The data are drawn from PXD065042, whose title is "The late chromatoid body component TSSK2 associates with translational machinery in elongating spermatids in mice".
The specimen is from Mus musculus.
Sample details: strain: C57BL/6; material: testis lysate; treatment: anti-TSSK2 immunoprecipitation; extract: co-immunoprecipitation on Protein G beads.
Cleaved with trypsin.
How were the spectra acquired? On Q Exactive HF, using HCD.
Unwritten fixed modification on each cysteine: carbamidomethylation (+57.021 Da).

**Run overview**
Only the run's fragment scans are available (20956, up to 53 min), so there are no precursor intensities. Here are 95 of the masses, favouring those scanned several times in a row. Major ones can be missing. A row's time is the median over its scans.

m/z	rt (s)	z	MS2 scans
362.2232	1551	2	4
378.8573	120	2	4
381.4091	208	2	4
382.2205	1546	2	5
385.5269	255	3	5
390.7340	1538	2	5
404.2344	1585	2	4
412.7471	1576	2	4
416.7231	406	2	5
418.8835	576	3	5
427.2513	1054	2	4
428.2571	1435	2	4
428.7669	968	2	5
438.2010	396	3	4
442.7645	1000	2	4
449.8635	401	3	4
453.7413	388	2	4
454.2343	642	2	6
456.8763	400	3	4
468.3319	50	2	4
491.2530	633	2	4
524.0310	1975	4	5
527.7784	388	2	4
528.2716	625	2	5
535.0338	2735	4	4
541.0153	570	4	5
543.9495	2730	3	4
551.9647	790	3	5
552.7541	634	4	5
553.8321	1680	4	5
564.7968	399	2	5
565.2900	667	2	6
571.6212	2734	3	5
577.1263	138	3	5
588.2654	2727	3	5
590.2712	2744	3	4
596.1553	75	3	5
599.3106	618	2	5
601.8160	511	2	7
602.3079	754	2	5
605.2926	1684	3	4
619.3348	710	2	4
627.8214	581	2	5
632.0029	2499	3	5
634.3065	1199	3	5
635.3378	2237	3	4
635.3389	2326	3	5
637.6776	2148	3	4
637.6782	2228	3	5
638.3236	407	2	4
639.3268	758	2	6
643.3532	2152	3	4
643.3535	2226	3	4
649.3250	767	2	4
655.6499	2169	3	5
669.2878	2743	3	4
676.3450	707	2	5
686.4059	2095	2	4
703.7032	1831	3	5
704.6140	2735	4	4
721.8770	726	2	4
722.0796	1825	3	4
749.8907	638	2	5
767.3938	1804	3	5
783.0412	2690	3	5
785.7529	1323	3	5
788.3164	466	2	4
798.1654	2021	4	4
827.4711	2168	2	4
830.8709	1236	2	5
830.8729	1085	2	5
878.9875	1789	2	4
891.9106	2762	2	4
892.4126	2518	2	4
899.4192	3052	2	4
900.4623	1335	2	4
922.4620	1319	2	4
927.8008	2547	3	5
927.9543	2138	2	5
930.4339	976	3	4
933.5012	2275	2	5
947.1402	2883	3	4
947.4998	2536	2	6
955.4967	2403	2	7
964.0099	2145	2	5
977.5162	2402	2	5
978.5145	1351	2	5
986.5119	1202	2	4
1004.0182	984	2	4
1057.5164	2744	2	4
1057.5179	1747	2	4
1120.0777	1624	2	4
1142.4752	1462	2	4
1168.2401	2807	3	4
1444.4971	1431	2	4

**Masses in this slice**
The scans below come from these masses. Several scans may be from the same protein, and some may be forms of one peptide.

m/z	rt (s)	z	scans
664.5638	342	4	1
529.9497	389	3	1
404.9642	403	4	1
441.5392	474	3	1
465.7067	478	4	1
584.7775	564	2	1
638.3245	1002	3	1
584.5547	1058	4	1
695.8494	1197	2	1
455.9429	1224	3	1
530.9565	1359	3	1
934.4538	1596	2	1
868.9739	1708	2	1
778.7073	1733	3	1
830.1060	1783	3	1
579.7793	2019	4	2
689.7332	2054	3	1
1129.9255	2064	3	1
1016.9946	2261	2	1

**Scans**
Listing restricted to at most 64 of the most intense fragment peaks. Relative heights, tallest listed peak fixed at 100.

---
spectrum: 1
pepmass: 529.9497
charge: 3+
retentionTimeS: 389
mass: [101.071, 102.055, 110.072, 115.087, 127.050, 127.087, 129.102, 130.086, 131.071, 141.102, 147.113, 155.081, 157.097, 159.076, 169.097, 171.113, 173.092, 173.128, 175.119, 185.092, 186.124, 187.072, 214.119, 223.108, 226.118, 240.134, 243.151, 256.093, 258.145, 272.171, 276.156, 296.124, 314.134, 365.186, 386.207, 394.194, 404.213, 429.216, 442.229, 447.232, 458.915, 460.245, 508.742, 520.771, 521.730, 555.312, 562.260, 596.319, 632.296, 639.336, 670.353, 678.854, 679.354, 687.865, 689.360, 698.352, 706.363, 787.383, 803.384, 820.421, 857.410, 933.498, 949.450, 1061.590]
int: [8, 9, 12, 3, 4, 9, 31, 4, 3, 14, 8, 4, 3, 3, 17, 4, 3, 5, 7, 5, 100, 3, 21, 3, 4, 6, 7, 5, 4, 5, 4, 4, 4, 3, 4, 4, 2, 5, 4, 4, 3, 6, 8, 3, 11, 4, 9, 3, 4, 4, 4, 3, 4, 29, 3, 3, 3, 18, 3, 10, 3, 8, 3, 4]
Peak annotations:
147.11: y1
276.16: y2
404.21: y3
820.42: y7
933.50: y8
1061.59: y9
639.34: y11²⁺
687.87: y12²⁺
458.92: y12³⁺
214.12: b2
129.10: y1-H2O
130.09: y1-NH3
258.15: y2-H2O
386.21: y3-H2O
803.38: y7-NH3
678.85: y12-H2O²⁺
679.35: y12-NH3²⁺
186.12: a2
157.10: int. PS-CO
185.09: int. PS
296.12: int. PSE-H2O
314.13: int. PSE
442.23: int. PSEK
555.31: int. PSEKL
101.07: immonium Q
102.06: immonium E
Call: NVPSEKLNSSKQEK
Assignment confidence: 99%
Other candidates: -
From: Pre-mRNA cleavage complex 2 protein Pcf11 (Pcf11, G3X9Z4)

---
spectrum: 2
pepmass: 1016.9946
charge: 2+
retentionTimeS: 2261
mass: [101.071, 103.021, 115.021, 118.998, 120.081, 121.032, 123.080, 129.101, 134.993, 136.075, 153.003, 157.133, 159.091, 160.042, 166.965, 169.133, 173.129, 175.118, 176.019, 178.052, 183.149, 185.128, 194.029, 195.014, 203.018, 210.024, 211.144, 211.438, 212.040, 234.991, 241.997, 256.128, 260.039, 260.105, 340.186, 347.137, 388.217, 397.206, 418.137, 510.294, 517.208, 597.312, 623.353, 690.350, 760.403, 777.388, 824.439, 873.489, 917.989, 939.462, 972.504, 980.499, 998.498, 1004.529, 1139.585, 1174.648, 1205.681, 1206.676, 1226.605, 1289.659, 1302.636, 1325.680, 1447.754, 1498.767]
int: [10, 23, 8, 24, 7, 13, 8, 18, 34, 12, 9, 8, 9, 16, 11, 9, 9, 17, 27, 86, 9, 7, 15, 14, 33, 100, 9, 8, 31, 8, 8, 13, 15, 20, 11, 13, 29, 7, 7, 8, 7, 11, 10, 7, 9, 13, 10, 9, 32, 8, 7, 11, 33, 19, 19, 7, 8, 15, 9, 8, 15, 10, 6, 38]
Peak annotations:
175.12: y1
597.31: y5
824.44: y7
939.46: y8
1139.59: y10
1302.64: y11
1498.77: y13
260.11: b2
347.14: b3
517.21: b5-H2O
101.07: immonium Q
120.08: immonium F
136.08: immonium Y
Call: VCSSTPVYSLDQVFAGFR
Assignment confidence: 99%
Other candidates: -
From: Kinesin-like protein KIF27 (Kif27, Q7M6Z4)

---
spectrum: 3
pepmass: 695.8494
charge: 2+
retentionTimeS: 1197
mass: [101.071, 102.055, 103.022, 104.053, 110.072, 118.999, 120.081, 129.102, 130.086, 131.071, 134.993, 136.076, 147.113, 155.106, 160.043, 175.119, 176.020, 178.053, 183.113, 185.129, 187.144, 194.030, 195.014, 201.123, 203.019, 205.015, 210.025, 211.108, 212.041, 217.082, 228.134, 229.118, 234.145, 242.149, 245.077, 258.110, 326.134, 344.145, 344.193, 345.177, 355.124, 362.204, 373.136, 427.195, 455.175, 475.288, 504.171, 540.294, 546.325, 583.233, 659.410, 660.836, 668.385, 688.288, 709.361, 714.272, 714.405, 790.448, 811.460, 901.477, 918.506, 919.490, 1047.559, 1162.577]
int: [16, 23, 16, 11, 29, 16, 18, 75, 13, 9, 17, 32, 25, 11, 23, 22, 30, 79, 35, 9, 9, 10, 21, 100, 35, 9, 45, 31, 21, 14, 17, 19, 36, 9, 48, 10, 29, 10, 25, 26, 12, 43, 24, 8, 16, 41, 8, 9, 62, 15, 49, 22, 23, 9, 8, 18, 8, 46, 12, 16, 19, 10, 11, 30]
Peak annotations:
147.11: y1
234.15: y2
362.20: y3
475.29: y4
546.33: y5
659.41: y6
790.45: y7
918.51: y8
1047.56: y9
1162.58: y10
229.12: b2
344.15: b3
129.10: y1-H2O
130.09: y1-NH3
344.19: y3-H2O
345.18: y3-NH3
901.48: y8-NH3
211.11: b2-H2O
326.13: b3-H2O
455.18: b4-H2O
583.23: b5-H2O
714.27: b6-H2O
102.06: a1
201.12: a2
185.13: int. LA
217.08: int. DE-CO
242.15: int. IQ
245.08: int. DE
258.11: int. EQ
355.12: int. DEQ-H2O
373.14: int. DEQ
101.07: immonium Q
104.05: immonium M
Call: EVDEQMLAIQSK
Assignment confidence: 99%
Other candidates: -
From: Tubulin beta-3 chain (Tubb3, Q9ERD7)

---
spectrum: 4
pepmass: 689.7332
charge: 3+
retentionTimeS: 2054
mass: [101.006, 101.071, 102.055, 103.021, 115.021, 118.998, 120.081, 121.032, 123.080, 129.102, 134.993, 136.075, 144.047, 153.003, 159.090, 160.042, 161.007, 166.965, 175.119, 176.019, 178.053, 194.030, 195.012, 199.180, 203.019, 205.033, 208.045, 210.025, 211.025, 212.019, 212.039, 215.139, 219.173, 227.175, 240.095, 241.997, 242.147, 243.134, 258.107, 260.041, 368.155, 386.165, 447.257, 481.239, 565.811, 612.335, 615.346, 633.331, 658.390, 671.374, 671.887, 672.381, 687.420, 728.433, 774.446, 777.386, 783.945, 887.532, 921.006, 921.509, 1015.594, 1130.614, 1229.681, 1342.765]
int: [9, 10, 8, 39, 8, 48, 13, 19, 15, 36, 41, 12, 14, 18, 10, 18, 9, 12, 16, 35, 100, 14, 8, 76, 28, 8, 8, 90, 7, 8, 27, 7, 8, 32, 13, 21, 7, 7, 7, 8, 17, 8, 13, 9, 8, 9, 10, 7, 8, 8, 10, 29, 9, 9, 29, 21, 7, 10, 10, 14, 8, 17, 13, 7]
Peak annotations:
175.12: y1
687.42: y6
774.45: y7
887.53: y8
1015.59: y9
1130.61: y10
565.81: y10²⁺
1229.68: y11
615.35: y11²⁺
1342.77: y12
671.89: y12²⁺
728.43: y13²⁺
921.01: y16²⁺
227.18: b2
612.34: b5
783.95: y14-NH3²⁺
199.18: a2
368.16: int. EQQ-H2O
386.17: int. EQQ
101.07: immonium Q
102.06: immonium E
921.51: y16²⁺ 13C
Call: IIEQQLLVDQLSAELAKR
Assignment confidence: 99%
Other candidates: -
From: Kinesin-like protein KIF27 (Kif27, Q7M6Z4)

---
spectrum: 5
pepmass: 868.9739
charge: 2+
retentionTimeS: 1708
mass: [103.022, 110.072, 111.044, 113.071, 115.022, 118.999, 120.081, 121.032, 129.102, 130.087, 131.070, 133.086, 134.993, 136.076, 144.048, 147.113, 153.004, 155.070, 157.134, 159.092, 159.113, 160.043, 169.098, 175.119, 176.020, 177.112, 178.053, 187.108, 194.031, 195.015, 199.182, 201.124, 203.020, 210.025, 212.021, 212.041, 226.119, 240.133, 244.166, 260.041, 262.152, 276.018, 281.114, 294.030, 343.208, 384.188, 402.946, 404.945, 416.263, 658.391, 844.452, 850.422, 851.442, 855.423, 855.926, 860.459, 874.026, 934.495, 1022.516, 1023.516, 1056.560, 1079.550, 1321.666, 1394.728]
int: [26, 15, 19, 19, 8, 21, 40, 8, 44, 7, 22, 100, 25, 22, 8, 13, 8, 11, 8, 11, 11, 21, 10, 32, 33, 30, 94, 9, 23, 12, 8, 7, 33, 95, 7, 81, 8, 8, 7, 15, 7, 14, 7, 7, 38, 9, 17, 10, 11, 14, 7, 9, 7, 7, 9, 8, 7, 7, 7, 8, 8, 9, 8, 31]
Peak annotations:
175.12: y1
416.26: y3
658.39: y5
934.50: y7
1394.73: y11
187.11: b2
343.21: b3
1079.55: b9
1321.67: b11
169.10: b2-H2O
159.11: a2
860.46: precursor-NH3²⁺
120.08: immonium F
136.08: immonium Y
Call: SVRPYTVFELEQIR
Assignment confidence: 90%
Other candidates: -
From: Glutamine rich 2 (Qrich2, A0A140LIY9)

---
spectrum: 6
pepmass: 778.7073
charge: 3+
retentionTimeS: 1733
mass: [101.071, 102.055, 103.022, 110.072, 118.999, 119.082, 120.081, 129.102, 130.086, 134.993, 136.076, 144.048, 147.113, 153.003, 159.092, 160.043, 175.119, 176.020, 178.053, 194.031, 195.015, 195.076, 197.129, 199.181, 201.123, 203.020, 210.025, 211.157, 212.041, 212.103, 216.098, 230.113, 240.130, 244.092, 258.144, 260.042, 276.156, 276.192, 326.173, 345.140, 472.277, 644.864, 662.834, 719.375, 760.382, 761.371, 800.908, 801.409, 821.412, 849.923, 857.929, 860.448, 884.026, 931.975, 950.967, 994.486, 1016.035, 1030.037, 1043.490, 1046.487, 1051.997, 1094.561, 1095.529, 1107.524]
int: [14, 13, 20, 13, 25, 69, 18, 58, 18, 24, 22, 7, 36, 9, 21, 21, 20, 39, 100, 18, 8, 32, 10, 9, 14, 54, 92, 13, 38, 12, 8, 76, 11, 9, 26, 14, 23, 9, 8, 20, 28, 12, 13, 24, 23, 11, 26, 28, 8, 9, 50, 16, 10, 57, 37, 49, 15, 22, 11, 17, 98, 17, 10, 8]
Peak annotations:
175.12: y1
662.83: y11²⁺
719.38: y12²⁺
800.91: y13²⁺
857.93: y14²⁺
950.97: y15²⁺
994.49: y16²⁺
1052.00: y17²⁺
230.11: b2
345.14: b3
1043.49: y17-NH3²⁺
212.10: b2-H2O
101.07: immonium Q
102.06: immonium E
120.08: immonium F
136.08: immonium Y
159.09: immonium W
801.41: y13²⁺ 13C
Call: TQDSWNYLQQFSSVSETRR as its M+2 isotope
Assignment confidence: 90%
Other candidates: -
From: Glutamine rich 2 (Qrich2, A0A140LIY9)

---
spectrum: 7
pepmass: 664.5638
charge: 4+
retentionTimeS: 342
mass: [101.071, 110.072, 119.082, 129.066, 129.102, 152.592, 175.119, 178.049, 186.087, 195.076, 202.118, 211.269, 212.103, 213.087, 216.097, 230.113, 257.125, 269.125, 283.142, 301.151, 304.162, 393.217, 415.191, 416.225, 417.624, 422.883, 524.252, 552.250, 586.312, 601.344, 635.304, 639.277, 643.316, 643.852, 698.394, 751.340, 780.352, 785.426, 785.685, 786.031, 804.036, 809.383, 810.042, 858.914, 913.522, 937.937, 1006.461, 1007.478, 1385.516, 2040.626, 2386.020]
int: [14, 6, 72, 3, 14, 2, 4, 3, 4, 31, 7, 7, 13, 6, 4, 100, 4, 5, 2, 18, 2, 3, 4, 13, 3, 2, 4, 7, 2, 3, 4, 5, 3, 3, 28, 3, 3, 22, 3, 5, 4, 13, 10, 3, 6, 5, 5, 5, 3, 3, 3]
Peak annotations:
175.12: y1
416.23: y4
601.34: y6
698.39: y7
785.43: y8
393.22: y8²⁺
913.52: y9
858.91: y16²⁺
937.94: y18²⁺
809.38: y23³⁺
230.11: b2
301.15: b3
212.10: b2-H2O
213.09: b2-NH3
283.14: b3-H2O
202.12: a2
216.10: int. SQ
257.13: int. QQ
415.19: int. QASQ
101.07: immonium Q
110.07: immonium H
Call: TQASQQHSASSQEDEQKSPGKGPSR
Assignment confidence: 99%
Other candidates: -
From: SH3 domain-containing protein 21 (Sh3d21, Q7TSG5)

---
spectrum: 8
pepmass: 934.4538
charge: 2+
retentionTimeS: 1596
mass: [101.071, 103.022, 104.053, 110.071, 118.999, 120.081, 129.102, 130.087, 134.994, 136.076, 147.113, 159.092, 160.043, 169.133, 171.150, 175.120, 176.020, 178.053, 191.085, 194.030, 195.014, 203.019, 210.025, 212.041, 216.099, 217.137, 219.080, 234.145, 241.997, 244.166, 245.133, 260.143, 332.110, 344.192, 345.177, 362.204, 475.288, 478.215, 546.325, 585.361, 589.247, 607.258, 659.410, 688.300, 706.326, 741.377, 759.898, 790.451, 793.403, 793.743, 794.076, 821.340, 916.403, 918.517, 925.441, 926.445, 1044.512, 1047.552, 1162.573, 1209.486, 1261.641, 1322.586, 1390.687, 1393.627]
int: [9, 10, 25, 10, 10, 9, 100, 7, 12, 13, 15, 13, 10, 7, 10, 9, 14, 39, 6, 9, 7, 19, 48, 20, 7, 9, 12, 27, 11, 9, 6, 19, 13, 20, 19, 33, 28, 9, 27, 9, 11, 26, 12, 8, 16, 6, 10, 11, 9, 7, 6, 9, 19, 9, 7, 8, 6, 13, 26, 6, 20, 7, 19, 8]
Relative to scan 3, this peptide measures about 477.21 Da heavier. The peaks in common include that scan's y3, y4, y5, y6, y7, y8, y9 and y10. Shifted by that mass: scan 3's b2 to 706.33 (b6 here).
Peak annotations:
147.11: y1
234.15: y2
362.20: y3
475.29: y4
546.33: y5
659.41: y6
790.45: y7
918.52: y8
1047.55: y9
1162.57: y10
1261.64: y11
1390.69: y12
759.90: y13²⁺
219.08: b2
478.22: b4
607.26: b5
706.33: b6
1209.49: b10
1322.59: b11
1393.63: b12
129.10: y1-H2O
130.09: y1-NH3
344.19: y3-H2O
345.18: y3-NH3
332.11: b3-H2O
589.25: b5-H2O
688.30: b12-H2O²⁺
191.09: a2
925.44: precursor-H2O²⁺
216.10: int. QS
217.14: int. ML-CO
245.13: int. ML
260.14: int. MK
101.07: immonium Q
104.05: immonium M
Call: MSMKEVDEQMLAIQSK
Assignment confidence: 99%
Other candidates: -
From: Tubulin beta-3 chain (Tubb3, Q9ERD7)

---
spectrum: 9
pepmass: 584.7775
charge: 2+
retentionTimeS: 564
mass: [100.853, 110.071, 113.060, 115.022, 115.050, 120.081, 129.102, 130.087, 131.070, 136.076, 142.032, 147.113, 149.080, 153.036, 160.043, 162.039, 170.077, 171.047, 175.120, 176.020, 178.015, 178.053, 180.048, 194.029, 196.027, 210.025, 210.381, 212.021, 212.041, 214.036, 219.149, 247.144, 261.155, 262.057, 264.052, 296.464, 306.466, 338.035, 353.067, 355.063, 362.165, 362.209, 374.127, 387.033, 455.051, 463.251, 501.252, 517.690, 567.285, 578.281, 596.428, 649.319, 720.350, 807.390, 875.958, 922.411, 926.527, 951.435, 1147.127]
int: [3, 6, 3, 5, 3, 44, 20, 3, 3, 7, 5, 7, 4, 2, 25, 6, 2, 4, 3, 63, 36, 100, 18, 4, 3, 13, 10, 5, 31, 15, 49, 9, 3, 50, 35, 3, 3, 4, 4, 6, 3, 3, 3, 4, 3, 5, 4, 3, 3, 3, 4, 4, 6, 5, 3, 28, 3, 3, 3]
Peak annotations:
147.11: y1
261.16: y3
362.21: y4
463.25: y5
578.28: y6
649.32: y7
720.35: y8
807.39: y9
922.41: y10
247.14: b2
362.17: b3
129.10: y1-H2O
130.09: y1-NH3
219.15: a2
120.08: immonium F
Call: FVDSAADTTGGK
Assignment confidence: 99%
Other candidates: -
From: Glutamine rich 2 (Qrich2, A0A140LIY9)

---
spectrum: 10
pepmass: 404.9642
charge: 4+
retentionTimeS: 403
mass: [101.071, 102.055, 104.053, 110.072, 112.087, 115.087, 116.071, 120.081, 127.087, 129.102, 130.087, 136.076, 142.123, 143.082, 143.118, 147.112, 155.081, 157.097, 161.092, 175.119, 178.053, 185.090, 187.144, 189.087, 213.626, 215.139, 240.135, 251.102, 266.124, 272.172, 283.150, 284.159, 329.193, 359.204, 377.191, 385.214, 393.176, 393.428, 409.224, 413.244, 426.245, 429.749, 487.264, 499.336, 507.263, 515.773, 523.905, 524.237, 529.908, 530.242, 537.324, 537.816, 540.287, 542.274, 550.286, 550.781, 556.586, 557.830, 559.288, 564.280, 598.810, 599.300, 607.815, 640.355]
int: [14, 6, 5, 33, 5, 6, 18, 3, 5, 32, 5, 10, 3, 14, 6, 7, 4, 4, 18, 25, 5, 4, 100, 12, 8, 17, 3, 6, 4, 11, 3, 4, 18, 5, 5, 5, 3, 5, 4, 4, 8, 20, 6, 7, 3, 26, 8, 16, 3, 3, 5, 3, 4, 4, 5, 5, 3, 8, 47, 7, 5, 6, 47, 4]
Peak annotations:
175.12: y1
359.20: y3
429.75: y7²⁺
487.26: y8²⁺
515.77: y9²⁺
559.29: y10²⁺
607.82: y11²⁺
215.14: b2
507.26: y9-NH3²⁺
550.29: y10-H2O²⁺
550.78: y10-NH3²⁺
598.81: y11-H2O²⁺
599.30: y11-NH3²⁺
284.16: b3-H2O
187.14: a2
157.10: int. PS-CO
161.09: int. ST-CO
185.09: int. PS
189.09: int. ST
101.07: immonium Q
112.09: immonium R-NH3
Call: TLSTPSGDSQKRPSR
Assignment confidence: 99%
Other candidates: -
From: SH3 domain-containing protein 21 (Sh3d21, Q7TSG5)

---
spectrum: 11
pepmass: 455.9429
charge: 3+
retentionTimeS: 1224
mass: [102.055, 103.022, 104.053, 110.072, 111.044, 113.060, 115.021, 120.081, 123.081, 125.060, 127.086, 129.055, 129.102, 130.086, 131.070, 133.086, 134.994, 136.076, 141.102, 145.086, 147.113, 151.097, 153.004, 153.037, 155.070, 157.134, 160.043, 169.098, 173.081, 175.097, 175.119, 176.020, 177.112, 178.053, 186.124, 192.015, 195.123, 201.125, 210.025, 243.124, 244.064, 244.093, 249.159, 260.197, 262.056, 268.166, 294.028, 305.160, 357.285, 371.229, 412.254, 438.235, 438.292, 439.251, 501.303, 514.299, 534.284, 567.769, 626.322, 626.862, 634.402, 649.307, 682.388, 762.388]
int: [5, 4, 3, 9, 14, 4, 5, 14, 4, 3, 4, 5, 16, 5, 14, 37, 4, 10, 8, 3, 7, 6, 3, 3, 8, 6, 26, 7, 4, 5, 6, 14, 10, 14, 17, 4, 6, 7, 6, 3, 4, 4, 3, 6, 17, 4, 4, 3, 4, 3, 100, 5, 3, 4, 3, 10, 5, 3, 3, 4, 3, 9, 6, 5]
Peak annotations:
147.11: y1
501.30: y5
626.86: y13²⁺
268.17: b3
129.10: y1-H2O
130.09: y1-NH3
Call: LPGILGKDAPGVTK
Assignment confidence: 90%
Other candidates: -
From: Glutamine rich 2 (Qrich2, A0A140LIY9)

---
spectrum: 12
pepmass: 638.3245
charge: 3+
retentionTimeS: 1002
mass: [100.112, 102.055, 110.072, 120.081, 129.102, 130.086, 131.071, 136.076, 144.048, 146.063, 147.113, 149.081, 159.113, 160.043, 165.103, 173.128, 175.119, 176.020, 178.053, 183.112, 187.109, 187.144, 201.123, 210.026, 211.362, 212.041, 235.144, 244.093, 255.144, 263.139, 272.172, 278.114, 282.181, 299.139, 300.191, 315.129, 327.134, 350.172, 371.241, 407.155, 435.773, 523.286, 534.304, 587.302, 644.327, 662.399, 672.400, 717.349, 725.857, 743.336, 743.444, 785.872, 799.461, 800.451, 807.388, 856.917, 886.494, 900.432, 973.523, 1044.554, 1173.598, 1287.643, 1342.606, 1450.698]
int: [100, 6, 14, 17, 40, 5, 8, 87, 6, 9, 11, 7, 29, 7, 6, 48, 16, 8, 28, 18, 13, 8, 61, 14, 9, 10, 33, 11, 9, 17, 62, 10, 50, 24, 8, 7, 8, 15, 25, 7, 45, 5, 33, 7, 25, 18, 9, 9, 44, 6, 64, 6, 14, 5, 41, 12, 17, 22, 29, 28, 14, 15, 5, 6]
Peak annotations:
175.12: y1
272.17: y2
371.24: y3
534.30: y4
662.40: y5
799.46: y6
886.49: y7
973.52: y8
1044.55: y9
1173.60: y10
587.30: y10²⁺
1287.64: y11
644.33: y11²⁺
1450.70: y12
725.86: y12²⁺
807.39: y13²⁺
856.92: y14²⁺
900.43: y15²⁺
201.12: b2
300.19: b3
255.14: y2-NH3
717.35: y12-NH3²⁺
183.11: b2-H2O
282.18: b3-H2O
173.13: a2
159.11: int. SV-CO
187.11: int. SV
235.14: int. VY-CO
244.09: int. NE
263.14: int. VY
278.11: int. YN
299.14: int. YY-CO
315.13: int. NEA
327.13: int. YY
350.17: int. SVY
407.16: int. YNE
102.06: immonium E
110.07: immonium H
136.08: immonium Y
Call: ISVYYNEASSHKYVPR
Assignment confidence: 99%
Other candidates: -
From: Tubulin beta-3 chain (Tubb3, Q9ERD7)

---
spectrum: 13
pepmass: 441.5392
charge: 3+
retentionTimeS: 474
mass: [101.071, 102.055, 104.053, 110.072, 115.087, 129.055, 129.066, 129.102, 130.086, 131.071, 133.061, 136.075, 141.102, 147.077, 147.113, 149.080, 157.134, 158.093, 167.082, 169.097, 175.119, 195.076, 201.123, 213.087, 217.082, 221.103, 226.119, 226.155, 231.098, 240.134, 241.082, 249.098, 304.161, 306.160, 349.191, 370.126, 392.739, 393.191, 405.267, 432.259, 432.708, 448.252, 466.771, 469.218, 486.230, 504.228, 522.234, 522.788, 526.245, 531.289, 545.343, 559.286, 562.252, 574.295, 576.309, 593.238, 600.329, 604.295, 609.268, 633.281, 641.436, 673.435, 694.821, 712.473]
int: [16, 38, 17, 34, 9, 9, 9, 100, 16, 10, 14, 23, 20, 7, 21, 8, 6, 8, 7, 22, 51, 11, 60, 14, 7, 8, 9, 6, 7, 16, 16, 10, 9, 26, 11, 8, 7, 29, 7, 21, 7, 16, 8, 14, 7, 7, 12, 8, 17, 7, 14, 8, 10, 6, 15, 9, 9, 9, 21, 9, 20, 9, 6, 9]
Peak annotations:
175.12: y1
306.16: y2
393.19: y3
522.23: y4
609.27: y5
604.30: y10²⁺
158.09: y1-NH3
504.23: y4-H2O
201.12: a2
486.23: int. KNQD
101.07: immonium Q
102.06: immonium E
104.05: immonium M
Call: DLKNQDSESMR
Assignment confidence: 99%
Other candidates: -
From: Pre-mRNA cleavage complex 2 protein Pcf11 (Pcf11, G3X9Z4)

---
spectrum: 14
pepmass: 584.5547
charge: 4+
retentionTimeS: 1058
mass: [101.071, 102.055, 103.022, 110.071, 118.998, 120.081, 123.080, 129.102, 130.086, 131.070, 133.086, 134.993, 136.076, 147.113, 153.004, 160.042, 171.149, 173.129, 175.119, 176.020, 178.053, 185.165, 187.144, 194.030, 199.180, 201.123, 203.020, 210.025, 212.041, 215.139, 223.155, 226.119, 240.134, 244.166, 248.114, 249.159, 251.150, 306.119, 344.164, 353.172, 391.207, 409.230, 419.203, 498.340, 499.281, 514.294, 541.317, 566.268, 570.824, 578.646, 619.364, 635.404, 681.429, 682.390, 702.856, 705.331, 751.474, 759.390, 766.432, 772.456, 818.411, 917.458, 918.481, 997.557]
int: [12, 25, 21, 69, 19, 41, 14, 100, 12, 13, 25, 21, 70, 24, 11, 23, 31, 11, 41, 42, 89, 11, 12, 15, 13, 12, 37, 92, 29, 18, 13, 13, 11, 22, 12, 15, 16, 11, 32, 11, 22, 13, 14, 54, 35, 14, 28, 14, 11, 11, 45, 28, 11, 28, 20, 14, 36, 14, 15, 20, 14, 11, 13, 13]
Peak annotations:
175.12: y1
498.34: y4
635.40: y5
772.46: y6
997.56: y8
499.28: y8²⁺
702.86: y11²⁺
759.39: y12²⁺
251.15: b2
705.33: b6
353.17: b6²⁺
818.41: b7
344.16: b6-H2O²⁺
223.16: a2
101.07: immonium Q
102.06: immonium E
110.07: immonium H
136.08: immonium Y
Call: HLEHSTIIYEDPQHHPLLR
Assignment confidence: 99%
Other candidates: -
From: DDB1- and CUL4-associated factor 7 (Dcaf7, P61963)

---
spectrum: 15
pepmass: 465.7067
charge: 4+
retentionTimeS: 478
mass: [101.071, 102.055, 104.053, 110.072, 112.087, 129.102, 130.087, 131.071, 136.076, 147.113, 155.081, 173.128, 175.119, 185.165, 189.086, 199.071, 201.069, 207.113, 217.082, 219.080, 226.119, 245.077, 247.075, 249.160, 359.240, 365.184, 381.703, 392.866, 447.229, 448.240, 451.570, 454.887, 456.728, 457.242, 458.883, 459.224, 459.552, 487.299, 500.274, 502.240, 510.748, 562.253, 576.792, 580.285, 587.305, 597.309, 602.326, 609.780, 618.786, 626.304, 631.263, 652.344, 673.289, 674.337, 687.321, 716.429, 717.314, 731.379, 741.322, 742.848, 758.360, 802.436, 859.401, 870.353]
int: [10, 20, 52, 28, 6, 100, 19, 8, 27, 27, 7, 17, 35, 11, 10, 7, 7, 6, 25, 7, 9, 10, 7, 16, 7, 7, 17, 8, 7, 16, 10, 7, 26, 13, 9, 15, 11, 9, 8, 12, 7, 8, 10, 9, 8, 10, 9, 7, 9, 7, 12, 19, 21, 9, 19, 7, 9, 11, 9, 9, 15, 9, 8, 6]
Peak annotations:
147.11: y1
365.18: y3
502.24: y4
687.32: y6
758.36: y7
859.40: y8
742.85: y13²⁺
247.08: b2
129.10: y1-H2O
130.09: y1-NH3
741.32: y7-NH3
219.08: a2
101.07: immonium Q
102.06: immonium E
104.05: immonium M
110.07: immonium H
112.09: immonium R-NH3
Call: MDEDRPQETAGQHSMK
Assignment confidence: 99%
Other candidates: -
From: Pre-mRNA cleavage complex 2 protein Pcf11 (Pcf11, G3X9Z4)

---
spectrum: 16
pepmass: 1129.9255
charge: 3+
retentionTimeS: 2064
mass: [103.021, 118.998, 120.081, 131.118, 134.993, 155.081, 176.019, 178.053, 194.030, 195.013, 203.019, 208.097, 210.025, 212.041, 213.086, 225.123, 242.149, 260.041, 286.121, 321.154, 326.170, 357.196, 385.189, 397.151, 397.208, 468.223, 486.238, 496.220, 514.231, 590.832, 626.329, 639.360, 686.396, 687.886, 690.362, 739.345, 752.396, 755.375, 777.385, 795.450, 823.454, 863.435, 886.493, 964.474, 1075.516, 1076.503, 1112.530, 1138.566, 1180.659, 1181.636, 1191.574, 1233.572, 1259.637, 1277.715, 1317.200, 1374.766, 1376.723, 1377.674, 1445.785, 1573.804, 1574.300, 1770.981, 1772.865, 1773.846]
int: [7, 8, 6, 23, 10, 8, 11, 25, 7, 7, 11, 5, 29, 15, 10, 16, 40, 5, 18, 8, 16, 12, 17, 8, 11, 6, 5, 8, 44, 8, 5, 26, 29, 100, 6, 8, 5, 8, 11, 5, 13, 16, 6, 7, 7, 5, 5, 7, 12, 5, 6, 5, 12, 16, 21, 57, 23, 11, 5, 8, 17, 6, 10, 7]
Peak annotations:
686.40: y6
823.45: y7
1180.66: y10
590.83: y10²⁺
1277.72: y11
639.36: y11²⁺
1374.77: y12
687.89: y12²⁺
1317.20: y26²⁺
1573.80: y31²⁺
242.15: b2
626.33: b6
755.38: b7
225.12: b2-NH3
155.08: int. PG
213.09: int. PD
286.12: int. PGM
326.17: int. VEP
385.19: int. PGMV
397.21: int. PDLA
514.23: int. PGMVE
120.08: immonium F
1574.30: y31²⁺ 13C
Call: IQPGMVEPGAGPQGLGQPDLAPPPFIHPGIFPR
Assignment confidence: 90%
Other candidates: -
From: Glutamine rich 2 (Qrich2, A0A140LIY9)

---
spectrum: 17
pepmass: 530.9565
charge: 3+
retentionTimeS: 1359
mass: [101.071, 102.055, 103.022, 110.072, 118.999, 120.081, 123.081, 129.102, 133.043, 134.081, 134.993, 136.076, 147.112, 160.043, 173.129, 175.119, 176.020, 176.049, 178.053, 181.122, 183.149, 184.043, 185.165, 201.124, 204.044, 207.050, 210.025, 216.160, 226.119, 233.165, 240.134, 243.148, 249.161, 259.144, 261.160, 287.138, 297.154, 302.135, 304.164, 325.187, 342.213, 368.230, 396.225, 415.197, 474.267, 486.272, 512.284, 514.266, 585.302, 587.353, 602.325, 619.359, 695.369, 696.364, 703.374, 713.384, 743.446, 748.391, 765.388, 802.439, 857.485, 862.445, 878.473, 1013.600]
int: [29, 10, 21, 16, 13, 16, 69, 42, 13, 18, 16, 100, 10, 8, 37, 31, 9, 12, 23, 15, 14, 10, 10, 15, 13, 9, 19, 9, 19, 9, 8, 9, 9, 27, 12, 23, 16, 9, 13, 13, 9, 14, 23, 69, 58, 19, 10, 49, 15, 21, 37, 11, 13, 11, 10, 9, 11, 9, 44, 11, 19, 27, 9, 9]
Peak annotations:
175.12: y1
304.16: y2
474.27: y4
602.33: y5
765.39: y6
878.47: y7
713.38: b6
287.14: y2-NH3
585.30: y5-NH3
240.13: b2-NH3
120.08: b2-H2O²⁺
695.37: b6-H2O
101.07: a1
102.06: immonium E
136.08: immonium Y
Call: QKDIEVLYQGIER
Assignment confidence: 99%
Other candidates: -
From: Glutamine rich 2 (Qrich2, A0A140LIY9)

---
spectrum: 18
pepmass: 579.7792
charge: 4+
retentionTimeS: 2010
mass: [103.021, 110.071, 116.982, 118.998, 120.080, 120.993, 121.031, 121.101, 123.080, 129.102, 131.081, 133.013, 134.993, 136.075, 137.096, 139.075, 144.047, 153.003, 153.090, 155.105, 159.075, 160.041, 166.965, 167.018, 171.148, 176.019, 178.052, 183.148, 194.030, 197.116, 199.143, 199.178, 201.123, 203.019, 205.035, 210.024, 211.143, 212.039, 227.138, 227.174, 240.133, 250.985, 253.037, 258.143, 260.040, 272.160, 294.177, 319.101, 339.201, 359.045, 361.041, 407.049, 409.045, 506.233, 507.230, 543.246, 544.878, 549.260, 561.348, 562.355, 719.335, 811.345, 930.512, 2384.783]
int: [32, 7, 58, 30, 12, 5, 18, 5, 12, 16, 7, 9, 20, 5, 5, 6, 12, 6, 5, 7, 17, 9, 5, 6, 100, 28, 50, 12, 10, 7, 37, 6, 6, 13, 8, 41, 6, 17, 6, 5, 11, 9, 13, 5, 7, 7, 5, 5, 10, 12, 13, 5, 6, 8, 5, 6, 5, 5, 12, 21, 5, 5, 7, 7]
Peak annotations: no assignments
Call: no confident match

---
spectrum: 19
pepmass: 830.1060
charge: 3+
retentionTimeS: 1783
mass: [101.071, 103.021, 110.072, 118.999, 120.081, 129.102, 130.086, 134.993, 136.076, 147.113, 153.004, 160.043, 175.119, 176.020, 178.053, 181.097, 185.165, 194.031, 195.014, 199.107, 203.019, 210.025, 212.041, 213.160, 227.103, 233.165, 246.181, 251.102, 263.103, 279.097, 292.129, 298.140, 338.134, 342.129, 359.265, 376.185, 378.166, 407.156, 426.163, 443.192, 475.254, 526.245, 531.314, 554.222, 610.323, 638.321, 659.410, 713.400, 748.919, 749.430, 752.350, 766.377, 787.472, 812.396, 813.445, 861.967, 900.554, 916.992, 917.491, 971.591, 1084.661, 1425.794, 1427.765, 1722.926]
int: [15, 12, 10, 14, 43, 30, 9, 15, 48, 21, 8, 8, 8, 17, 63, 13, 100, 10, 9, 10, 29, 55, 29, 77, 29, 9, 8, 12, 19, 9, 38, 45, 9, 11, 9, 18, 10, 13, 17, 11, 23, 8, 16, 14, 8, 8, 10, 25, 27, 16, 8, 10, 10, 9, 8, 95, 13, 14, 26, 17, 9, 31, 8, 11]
Peak annotations:
147.11: y1
246.18: y2
359.27: y3
531.31: y5
659.41: y6
787.47: y7
900.55: y8
971.59: y9
1425.79: y13
713.40: y13²⁺
748.92: y14²⁺
813.45: y15²⁺
1722.93: y16
861.97: y16²⁺
213.16: b2
475.25: b4
638.32: b5
766.38: b6
129.10: y1-H2O
130.09: y1-NH3
916.99: y17-H2O²⁺
917.49: y17-NH3²⁺
185.17: a2
610.32: a5
199.11: int. PE-CO
227.10: int. PE
251.10: int. DY-CO
263.10: int. FD
279.10: int. DY
292.13: int. YQ
298.14: int. PEA
342.13: int. PDE
376.19: int. LFD
407.16: int. DYQ
426.16: int. FDY
554.22: int. FDYQ
101.07: immonium Q
120.08: immonium F
136.08: immonium Y
Call: VLFDYQPEAPDELALQKGDLVK
Assignment confidence: 99%
Other candidates: -
From: SH3 domain-containing protein 21 (Sh3d21, Q7TSG5)

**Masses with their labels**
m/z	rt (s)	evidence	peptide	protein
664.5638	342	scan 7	TQASQQHSASSQEDEQKSPGKGPSR	Sh3d21
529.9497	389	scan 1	NVPSEKLNSSKQEK	Pcf11
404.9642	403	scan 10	TLSTPSGDSQKRPSR	Sh3d21
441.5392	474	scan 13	DLKNQDSESMR	Pcf11
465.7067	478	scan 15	MDEDRPQETAGQHSMK	Pcf11
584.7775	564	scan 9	FVDSAADTTGGK	Qrich2
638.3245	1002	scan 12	ISVYYNEASSHKYVPR	Tubb3
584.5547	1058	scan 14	HLEHSTIIYEDPQHHPLLR	Dcaf7
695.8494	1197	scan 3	EVDEQMLAIQSK	Tubb3
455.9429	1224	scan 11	LPGILGKDAPGVTK	Qrich2
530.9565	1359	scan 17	QKDIEVLYQGIER	Qrich2
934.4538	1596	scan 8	MSMKEVDEQMLAIQSK	Tubb3
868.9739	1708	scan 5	SVRPYTVFELEQIR	Qrich2
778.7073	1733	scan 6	TQDSWNYLQQFSSVSETRR as its M+2 isotope	Qrich2
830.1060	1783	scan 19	VLFDYQPEAPDELALQKGDLVK	Sh3d21
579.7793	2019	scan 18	unlabelled	-
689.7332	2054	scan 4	IIEQQLLVDQLSAELAKR	Kif27
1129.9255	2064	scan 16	IQPGMVEPGAGPQGLGQPDLAPPPFIHPGIFPR	Qrich2
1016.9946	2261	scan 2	VCSSTPVYSLDQVFAGFR	Kif27

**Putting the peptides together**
- Scans 1, 13 and 15: 3 peptides of Pre-mRNA cleavage complex 2 protein Pcf11 (Pcf11, G3X9Z4). These scans cover residues 333-346, 384-394 and 562-577 of its 1553 residues.
- Scans 2 and 4: 2 peptides of Kinesin-like protein KIF27 (Kif27, Q7M6Z4). These scans cover residues 538-555 and 604-621 of its 1394 residues.
- Scans 3, 8 and 12: 3 peptides of Tubulin beta-3 chain (Tubb3, Q9ERD7). These scans cover residues 47-62 and 321-336 of its 450 residues.
- Scans 5, 6, 9, 11, 16 and 17: 6 peptides of Glutamine rich 2 (Qrich2, A0A140LIY9). These scans cover residues 1426-1458, 1583-1601, 1696-1707, 1882-1894, 2045-2058 and 2197-2210 of its 2337 residues.
- Scans 7, 10 and 19: 3 peptides of SH3 domain-containing protein 21 (Sh3d21, Q7TSG5). These scans cover residues 72-93, 173-187 and 210-234 of its 549 residues.